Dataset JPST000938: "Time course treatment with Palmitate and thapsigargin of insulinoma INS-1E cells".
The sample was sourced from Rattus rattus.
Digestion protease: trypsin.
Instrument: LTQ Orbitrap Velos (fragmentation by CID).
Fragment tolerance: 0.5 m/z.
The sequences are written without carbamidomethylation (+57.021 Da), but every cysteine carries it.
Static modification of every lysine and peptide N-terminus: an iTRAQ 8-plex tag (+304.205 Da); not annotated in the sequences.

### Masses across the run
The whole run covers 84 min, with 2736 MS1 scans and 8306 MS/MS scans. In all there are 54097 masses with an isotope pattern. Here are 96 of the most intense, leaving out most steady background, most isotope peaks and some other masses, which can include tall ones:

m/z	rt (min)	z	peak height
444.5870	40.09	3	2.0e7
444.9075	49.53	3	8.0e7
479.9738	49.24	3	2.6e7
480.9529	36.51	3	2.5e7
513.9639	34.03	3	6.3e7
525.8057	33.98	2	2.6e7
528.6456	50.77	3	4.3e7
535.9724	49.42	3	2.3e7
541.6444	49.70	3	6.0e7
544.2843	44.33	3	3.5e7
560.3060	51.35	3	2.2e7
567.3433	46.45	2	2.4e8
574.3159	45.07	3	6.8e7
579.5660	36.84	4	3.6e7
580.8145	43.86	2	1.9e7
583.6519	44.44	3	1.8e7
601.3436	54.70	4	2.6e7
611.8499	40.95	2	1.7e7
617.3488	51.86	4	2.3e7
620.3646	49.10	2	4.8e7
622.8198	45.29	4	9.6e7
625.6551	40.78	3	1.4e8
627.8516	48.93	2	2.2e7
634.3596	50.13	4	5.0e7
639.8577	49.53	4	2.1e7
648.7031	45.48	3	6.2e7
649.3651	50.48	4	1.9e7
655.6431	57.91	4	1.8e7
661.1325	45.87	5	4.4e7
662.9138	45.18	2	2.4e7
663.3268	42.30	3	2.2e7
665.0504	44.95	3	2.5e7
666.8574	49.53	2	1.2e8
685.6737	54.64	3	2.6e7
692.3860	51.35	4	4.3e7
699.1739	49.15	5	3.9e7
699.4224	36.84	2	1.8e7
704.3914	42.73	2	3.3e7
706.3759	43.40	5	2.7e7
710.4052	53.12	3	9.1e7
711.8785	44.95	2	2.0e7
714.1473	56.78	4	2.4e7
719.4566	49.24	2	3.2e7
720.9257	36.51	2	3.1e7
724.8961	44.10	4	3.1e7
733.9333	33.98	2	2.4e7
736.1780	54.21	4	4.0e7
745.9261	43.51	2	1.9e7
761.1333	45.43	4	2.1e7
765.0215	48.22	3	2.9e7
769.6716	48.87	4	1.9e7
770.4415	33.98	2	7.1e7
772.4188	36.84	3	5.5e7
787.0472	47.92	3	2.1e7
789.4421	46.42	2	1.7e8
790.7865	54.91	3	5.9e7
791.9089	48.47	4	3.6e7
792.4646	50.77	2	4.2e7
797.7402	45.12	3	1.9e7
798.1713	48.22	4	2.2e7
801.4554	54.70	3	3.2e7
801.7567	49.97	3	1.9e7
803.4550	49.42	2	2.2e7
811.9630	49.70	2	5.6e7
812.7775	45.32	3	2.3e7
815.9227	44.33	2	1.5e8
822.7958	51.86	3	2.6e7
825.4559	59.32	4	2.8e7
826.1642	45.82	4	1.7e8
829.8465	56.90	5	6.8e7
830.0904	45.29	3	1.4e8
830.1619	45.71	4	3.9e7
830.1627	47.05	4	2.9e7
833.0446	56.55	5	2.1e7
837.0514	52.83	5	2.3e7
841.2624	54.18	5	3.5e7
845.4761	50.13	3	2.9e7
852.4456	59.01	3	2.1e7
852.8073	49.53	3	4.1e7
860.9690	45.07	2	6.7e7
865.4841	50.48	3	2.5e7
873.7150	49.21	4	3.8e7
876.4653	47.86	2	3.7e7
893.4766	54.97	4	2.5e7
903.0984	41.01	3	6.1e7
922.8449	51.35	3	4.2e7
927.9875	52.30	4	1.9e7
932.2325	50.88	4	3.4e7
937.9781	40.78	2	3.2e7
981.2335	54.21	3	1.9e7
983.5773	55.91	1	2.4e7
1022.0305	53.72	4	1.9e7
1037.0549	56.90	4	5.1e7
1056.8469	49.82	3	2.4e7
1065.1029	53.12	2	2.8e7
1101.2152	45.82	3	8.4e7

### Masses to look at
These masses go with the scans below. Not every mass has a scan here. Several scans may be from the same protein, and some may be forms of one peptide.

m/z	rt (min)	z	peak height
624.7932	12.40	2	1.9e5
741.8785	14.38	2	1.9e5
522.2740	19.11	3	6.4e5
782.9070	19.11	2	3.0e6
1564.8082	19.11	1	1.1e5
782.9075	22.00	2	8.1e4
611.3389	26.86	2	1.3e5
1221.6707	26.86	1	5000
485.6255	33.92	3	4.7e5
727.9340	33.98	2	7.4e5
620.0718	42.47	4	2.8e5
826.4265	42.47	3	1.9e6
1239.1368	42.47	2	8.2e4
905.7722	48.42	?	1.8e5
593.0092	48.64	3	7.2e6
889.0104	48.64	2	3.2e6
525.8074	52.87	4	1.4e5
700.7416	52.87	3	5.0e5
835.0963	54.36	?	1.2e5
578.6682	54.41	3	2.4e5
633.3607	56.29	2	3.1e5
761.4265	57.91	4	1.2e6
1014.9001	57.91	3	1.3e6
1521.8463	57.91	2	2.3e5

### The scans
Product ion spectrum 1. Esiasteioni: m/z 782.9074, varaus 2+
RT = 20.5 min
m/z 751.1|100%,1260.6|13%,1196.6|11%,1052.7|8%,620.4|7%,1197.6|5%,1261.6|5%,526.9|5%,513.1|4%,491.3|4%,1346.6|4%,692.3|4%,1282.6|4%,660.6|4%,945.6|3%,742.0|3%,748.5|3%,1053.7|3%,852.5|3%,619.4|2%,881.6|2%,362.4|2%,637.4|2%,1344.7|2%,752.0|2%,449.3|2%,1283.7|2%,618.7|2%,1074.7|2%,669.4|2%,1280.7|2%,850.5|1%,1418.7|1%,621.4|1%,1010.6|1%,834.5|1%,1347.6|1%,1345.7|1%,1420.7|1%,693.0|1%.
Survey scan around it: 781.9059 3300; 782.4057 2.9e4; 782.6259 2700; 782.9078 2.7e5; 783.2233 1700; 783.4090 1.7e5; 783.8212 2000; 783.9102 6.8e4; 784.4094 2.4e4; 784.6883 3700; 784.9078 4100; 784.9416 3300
Identified fragments: 513.1 y4+ | 945.6 y5+ | 362.4 b1+ | 491.3 b2+ | 620.4 b3+ | 1052.7 b4+ | 526.9 b4++ | 621.4 b3+ isotope | 1053.7 b4+ isotope
Call: GEEKPSM(ox)Y
P(correct): 90%
Source protein: Proteasome activator complex subunit 2 (Psme2, Q63798, Rattus norvegicus)

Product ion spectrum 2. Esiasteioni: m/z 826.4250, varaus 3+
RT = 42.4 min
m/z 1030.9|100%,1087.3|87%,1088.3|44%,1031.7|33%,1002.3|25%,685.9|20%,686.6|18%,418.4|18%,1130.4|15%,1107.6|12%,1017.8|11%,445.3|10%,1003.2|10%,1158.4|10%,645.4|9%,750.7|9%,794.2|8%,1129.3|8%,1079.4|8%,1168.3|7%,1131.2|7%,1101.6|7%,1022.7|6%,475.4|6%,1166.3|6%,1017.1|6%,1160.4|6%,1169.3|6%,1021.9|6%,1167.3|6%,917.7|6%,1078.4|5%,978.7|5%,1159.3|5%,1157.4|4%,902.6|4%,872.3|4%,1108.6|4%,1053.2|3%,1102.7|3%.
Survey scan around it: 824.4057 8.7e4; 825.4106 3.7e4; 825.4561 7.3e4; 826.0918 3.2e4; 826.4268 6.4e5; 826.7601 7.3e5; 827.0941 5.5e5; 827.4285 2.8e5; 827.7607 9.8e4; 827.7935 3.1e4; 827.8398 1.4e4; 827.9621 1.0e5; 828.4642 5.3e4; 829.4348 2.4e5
Identified fragments: 445.3 y4+ | 645.4 y6+ | 902.6 y8+ | 1101.6 y10+ | 685.9 y12++ | 750.7 y13++ | 872.3 y15++ | 1002.3 y17++ | 1030.9 y18++ | 418.4 b1+ | 475.4 b2+ | 978.7 b6+ | 1107.6 b7+ | 1017.1 b15++ | 1102.7 y10+ isotope | 1108.6 b7+ isotope
Call: LGPYNEELRAQQEAEAAQR
P(correct): 99%
Source protein: Tubulin-folding cofactor B (Tbcb, Q1RP74, Rattus norvegicus)

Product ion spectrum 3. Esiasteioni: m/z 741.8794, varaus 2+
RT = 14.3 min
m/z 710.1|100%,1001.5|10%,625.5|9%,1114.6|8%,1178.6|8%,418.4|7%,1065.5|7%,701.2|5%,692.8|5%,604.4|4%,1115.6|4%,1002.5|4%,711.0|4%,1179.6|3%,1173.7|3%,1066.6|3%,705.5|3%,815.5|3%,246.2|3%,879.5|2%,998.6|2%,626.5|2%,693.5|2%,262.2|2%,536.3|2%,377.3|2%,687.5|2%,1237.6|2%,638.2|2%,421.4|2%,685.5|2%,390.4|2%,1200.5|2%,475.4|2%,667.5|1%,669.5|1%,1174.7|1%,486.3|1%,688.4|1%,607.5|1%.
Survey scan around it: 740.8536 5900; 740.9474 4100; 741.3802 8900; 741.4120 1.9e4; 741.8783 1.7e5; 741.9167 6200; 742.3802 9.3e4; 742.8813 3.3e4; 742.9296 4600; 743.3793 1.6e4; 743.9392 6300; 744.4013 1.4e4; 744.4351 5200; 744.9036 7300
Identified fragments: 246.2 y2+ | 1065.5 y9+ | 418.4 b1+ | 475.4 b2+ | 1237.6 b8+ | 390.4 a1+ | 1066.6 y9+ isotope
Call: LGEQM(ox)TQEAR
P(correct): 90%
Source protein: RCG56048 (Brpf1, A6IBQ0, Rattus norvegicus)

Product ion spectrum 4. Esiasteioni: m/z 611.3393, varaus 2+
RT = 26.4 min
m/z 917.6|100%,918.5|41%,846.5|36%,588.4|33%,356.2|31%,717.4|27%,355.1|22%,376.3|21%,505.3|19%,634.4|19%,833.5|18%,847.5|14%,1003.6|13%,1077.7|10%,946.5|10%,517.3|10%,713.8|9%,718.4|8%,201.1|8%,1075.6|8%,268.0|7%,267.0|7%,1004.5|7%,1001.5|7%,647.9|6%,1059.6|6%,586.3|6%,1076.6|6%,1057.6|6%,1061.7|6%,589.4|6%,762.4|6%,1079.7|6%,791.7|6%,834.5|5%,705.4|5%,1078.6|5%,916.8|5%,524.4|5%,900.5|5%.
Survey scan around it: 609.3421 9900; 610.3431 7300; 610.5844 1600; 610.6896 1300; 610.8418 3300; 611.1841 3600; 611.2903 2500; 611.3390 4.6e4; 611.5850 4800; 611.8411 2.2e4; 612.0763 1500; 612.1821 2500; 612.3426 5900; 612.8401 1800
Identified fragments: 517.3 y5+ | 588.4 y6+ | 717.4 y7+ | 846.5 y8+ | 376.3 b1+ | 505.3 b2+ | 634.4 b3+ | 705.4 b4+ | 762.4 b5+ | 833.5 b6+ | 946.5 b7+ | 589.4 y6+ isotope | 718.4 y7+ isotope | 834.5 b6+ isotope | 847.5 y8+ isotope
Call: AEEAGALTR
P(correct): 99%
Source protein: Ribosome biogenesis protein BOP1 (Bop1, Q562C2, Rattus norvegicus)

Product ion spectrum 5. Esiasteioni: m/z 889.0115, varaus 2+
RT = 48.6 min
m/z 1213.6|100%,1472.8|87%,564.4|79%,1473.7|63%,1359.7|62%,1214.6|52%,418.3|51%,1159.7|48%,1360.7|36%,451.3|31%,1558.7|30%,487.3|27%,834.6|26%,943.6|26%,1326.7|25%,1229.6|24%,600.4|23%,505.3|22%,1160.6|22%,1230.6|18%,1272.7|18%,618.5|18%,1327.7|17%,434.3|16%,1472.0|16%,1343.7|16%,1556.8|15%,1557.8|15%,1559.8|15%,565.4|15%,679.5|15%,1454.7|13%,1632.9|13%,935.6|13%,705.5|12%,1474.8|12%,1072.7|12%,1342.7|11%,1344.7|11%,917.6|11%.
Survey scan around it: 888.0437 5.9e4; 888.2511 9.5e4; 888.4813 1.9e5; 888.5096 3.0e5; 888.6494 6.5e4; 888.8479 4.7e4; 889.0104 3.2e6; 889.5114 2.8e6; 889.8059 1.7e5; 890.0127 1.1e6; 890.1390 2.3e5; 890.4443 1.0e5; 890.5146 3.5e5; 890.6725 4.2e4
Identified fragments: 451.3 y1+ | 564.4 y2+ | 679.5 y3+ | 943.6 y5+ | 1072.7 y6+ | 1159.7 y7+ | 1272.7 y8+ | 1359.7 y9+ | 418.3 b1+ | 505.3 b2+ | 618.5 b3+ | 705.5 b4+ | 834.6 b5+ | 935.6 b6+ | 1213.6 b8+ | 1326.7 b9+ | 434.3 y1-NH3+ | 1342.7 y9-NH3+ | 487.3 b2-H2O+ | 600.4 b3-H2O+ | 917.6 b6-H2O+ | 565.4 y2+ isotope | 1160.6 y7+ isotope | 1214.6 b8+ isotope | 1327.7 b9+ isotope | 1360.7 y9+ isotope
Call: LSISETYDLK
P(correct): 99%
Source protein: Alpha-1-antiproteinase (SERPINA1, P34955, Bos taurus), a common contaminant

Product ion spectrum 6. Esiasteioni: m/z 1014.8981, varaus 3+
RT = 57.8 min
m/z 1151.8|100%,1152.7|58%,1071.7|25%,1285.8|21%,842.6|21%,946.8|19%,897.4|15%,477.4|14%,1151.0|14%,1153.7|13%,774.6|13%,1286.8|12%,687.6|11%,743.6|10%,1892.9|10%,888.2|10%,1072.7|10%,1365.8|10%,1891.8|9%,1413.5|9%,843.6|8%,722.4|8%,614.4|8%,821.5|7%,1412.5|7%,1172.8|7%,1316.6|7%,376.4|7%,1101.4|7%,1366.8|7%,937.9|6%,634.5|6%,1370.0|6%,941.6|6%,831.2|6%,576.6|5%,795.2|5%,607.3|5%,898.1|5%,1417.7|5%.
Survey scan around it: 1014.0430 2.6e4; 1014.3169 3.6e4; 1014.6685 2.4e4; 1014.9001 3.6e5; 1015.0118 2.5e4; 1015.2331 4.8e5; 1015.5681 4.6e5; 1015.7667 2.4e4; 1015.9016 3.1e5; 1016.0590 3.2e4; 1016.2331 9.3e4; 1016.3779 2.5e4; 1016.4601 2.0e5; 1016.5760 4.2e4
Identified fragments: 614.4 y2+ | 743.6 y3+ | 842.6 y4+ | 941.6 y5+ | 1151.8 y7+ | 576.6 y7++ | 1365.8 y9+ | 376.4 b1+ | 477.4 b2+ | 687.6 b4+ | 774.6 b5+ | 1071.7 b8+ | 1172.8 b9+ | 1285.8 b10+ | 897.4 b15++ | 946.8 b16++ | 1101.4 b19++ | 1151.0 b20++ | 795.2 b13-H2O++ | 888.2 b15-H2O++ | 1072.7 b8+ isotope | 1152.7 y7+ isotope | 1286.8 b10+ isotope | 1366.8 y9+ isotope
Call: ATPLSPTVTLSM(ox)SADVPLVVEYK
P(correct): 99%
Source protein: Proliferating cell nuclear antigen (Pcna, P04961, Rattus norvegicus)

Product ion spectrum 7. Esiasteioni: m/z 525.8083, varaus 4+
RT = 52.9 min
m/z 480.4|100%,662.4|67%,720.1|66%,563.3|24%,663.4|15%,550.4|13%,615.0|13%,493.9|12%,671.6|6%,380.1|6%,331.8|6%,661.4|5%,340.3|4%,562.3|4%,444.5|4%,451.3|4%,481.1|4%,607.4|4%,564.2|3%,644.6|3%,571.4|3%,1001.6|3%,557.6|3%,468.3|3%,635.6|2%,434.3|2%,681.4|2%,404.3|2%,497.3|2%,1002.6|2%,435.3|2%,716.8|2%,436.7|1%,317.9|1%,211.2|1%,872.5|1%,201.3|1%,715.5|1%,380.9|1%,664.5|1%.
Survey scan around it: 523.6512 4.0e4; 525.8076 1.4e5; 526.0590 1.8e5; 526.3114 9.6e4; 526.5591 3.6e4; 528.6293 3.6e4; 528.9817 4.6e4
Identified fragments: 451.3 y1+ | 550.4 y2+ | 493.9 y6++ | 615.0 y8++ | 671.6 y9++ | 720.1 y10++ | 480.4 y10+++ | 563.3 b2+ | 662.4 b3+ | 872.5 b5+ | 1001.6 b6+ | 607.4 b8++ | 564.2 b2+ isotope | 663.4 b3+ isotope | 1002.6 b6+ isotope
Call: EEVPLELVEAHVK
P(correct): 99%
Source protein: SWI/SNF related, matrix associated, actin dependent regulator of chromatin, subfamily c, member 1 (Predicted), isoform CRA_a (Smarcc1, A6I3D4, Rattus norvegicus)

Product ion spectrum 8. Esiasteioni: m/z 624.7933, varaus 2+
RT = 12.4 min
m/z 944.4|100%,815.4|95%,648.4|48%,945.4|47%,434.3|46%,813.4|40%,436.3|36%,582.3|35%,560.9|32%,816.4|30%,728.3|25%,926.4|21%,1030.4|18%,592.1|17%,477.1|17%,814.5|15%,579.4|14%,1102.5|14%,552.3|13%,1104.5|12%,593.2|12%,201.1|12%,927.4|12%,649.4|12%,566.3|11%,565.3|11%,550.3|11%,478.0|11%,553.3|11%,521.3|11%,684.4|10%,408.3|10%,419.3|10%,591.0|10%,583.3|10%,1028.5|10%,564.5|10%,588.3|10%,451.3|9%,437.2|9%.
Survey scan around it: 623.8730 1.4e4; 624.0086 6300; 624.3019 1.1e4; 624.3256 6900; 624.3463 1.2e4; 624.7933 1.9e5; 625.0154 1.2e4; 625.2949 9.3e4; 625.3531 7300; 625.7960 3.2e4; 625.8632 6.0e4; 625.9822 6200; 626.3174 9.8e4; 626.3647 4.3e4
Identified fragments: 436.3 y3+ | 565.3 y4+ | 728.3 y5+ | 815.4 y6+ | 408.3 y6++ | 434.3 b1+ | 521.3 b2+ | 684.4 b3+ | 813.4 b4+ | 419.3 y3-NH3+ | 437.2 y3+ isotope | 814.5 b4+ isotope | 816.4 y6+ isotope
Call: ESYETCR
P(correct): 60%
Source protein: Mitochondrial ribosomal protein S21 (Predicted), isoform CRA_a (Mrps21, F7FNX8, Rattus norvegicus), if the peptide is right

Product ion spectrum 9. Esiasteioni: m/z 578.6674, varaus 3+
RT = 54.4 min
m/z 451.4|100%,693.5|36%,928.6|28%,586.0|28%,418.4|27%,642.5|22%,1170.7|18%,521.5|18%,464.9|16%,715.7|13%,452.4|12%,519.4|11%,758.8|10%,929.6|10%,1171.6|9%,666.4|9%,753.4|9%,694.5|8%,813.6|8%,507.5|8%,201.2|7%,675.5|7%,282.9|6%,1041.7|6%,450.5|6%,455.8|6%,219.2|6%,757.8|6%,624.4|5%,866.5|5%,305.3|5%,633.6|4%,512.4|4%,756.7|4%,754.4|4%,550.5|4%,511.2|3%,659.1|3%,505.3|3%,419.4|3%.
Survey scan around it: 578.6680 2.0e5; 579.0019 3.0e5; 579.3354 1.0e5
Identified fragments: 451.4 y1+ | 282.9 y2++ | 693.5 y3+ | 659.1 y8++ | 418.4 b1+ | 519.4 b2+ | 666.4 b3+ | 813.6 b4+ | 928.6 b5+ | 464.9 b5++ | 1041.7 b6+ | 521.5 b6++ | 1170.7 b7+ | 586.0 b7++ | 642.5 b8++ | 675.5 y3-H2O+ | 455.8 b5-H2O++ | 512.4 b6-H2O++ | 633.6 b8-H2O++ | 419.4 b1+ isotope | 452.4 y1+ isotope | 694.5 y3+ isotope | 929.6 b5+ isotope | 1171.6 b7+ isotope
Call: LTFM(ox)DLELK
P(correct): 99%
Source protein: Structural maintenance of chromosomes flexible hinge domain containing 1 (Smchd1, A0A8I6GAU4, Rattus norvegicus)

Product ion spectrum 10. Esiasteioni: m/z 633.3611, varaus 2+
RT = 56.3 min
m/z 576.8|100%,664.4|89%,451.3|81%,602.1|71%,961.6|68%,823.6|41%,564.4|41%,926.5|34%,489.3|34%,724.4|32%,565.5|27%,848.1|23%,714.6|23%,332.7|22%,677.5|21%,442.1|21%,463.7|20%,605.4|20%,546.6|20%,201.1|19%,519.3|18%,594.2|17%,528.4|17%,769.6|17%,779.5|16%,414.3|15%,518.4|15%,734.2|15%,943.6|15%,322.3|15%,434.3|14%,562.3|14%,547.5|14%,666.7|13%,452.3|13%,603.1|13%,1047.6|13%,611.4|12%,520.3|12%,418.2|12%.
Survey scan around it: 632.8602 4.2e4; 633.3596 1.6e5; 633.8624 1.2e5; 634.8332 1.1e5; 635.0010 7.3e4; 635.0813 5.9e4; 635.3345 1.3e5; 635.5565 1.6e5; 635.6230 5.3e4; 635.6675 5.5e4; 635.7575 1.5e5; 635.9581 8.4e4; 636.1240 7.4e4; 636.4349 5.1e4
Identified fragments: nothing assigned
Call: no reliable match

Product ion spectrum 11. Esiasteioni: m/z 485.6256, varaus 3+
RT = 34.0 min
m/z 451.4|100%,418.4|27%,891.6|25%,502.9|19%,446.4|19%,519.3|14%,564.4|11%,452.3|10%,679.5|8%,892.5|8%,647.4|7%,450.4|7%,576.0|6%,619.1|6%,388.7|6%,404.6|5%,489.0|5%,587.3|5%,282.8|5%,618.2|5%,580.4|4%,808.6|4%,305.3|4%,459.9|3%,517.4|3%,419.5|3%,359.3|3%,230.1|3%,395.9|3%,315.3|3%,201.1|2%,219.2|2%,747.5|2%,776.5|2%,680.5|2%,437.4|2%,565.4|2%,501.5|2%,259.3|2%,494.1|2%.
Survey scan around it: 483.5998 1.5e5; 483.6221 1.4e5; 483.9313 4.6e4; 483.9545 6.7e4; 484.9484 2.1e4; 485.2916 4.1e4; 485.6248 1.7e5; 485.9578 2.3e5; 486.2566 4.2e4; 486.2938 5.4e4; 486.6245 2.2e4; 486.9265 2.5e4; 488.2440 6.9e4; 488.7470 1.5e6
Identified fragments: 451.4 y1+ | 564.4 y2+ | 282.8 y2++ | 679.5 y3+ | 808.6 y4+ | 418.4 b1+ | 647.4 b3+ | 776.5 b4+ | 891.6 b5+ | 446.4 b5++ | 502.9 b6++ | 437.4 b5-H2O++ | 519.3 b2+ or y6++ | 419.5 b1+ isotope | 452.3 y1+ isotope | 565.4 y2+ isotope | 680.5 y3+ isotope | 892.5 b5+ isotope
Call: ITQEDIK
P(correct): 90%
Close rivals: LTQEDLK (5%)
Source protein: Ubiquitin carboxyl-terminal hydrolase 47 (Usp47, A0A8I6A571, Rattus norvegicus)

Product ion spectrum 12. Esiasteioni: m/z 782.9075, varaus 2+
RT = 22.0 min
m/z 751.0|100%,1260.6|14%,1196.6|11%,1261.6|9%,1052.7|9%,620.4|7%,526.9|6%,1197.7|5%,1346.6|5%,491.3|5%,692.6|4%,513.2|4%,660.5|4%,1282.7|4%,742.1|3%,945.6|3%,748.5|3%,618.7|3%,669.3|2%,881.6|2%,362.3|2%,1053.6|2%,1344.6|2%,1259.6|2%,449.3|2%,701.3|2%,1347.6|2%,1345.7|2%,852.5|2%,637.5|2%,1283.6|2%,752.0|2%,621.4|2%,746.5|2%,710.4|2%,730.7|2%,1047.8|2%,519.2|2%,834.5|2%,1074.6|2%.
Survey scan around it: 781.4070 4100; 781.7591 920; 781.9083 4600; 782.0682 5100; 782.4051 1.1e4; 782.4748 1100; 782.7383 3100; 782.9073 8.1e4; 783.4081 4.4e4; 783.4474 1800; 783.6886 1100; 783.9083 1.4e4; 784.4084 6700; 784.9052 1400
Same precursor as scan 1, but 2 min later. The peaks in common include scan 1's b1+, b2+, b3+, b4+, b4++, y4+ and y5+.
Identified fragments: 513.2 y4+ | 945.6 y5+ | 362.3 b1+ | 491.3 b2+ | 620.4 b3+ | 1052.7 b4+ | 526.9 b4++ | 621.4 b3+ isotope | 1053.6 b4+ isotope
Call: GEEKPSM(ox)Y
P(correct): 90%
Source protein: Proteasome activator complex subunit 2 (Psme2, Q63798, Rattus norvegicus)

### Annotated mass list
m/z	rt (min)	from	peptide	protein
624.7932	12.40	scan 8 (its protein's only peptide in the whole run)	ESYETCR (uncertain)	Mrps21, if the peptide is right (rests on one peptide)
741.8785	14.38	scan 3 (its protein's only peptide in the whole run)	LGEQM(ox)TQEAR	Brpf1 (rests on one peptide)
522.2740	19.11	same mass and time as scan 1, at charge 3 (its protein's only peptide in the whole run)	GEEKPSM(ox)Y	Psme2 (rests on one peptide)
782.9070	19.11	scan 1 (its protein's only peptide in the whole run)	GEEKPSM(ox)Y	Psme2 (rests on one peptide)
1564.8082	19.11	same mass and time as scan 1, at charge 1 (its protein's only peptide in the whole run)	GEEKPSM(ox)Y	Psme2 (rests on one peptide)
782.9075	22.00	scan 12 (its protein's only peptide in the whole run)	GEEKPSM(ox)Y	Psme2 (rests on one peptide)
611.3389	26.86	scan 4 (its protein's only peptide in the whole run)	AEEAGALTR	Bop1 (rests on one peptide)
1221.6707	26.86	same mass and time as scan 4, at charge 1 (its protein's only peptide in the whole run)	AEEAGALTR	Bop1 (rests on one peptide)
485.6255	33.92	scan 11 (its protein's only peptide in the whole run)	ITQEDIK	Usp47 (rests on one peptide)
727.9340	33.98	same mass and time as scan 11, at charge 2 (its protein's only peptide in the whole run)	ITQEDIK	Usp47 (rests on one peptide)
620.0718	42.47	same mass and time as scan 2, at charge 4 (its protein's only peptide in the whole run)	LGPYNEELRAQQEAEAAQR	Tbcb (rests on one peptide)
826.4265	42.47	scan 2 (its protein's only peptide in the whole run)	LGPYNEELRAQQEAEAAQR	Tbcb (rests on one peptide)
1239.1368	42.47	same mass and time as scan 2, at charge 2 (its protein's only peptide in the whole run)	LGPYNEELRAQQEAEAAQR	Tbcb (rests on one peptide)
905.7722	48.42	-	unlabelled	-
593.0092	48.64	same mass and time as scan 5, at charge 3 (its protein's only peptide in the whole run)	LSISETYDLK	SERPINA1 of Bos taurus, a contaminant (rests on one peptide)
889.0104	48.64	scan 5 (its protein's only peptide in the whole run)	LSISETYDLK	SERPINA1 of Bos taurus, a contaminant (rests on one peptide)
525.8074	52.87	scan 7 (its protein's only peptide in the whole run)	EEVPLELVEAHVK	Smarcc1 (rests on one peptide)
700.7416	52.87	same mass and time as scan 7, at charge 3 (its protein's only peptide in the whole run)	EEVPLELVEAHVK	Smarcc1 (rests on one peptide)
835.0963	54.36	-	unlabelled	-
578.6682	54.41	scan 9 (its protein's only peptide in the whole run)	LTFM(ox)DLELK	Smchd1 (rests on one peptide)
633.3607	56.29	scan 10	unlabelled	-
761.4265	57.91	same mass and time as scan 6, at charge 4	ATPLSPTVTLSM(ox)SADVPLVVEYK	Pcna
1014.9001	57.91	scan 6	ATPLSPTVTLSM(ox)SADVPLVVEYK	Pcna
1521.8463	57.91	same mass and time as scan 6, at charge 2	ATPLSPTVTLSM(ox)SADVPLVVEYK	Pcna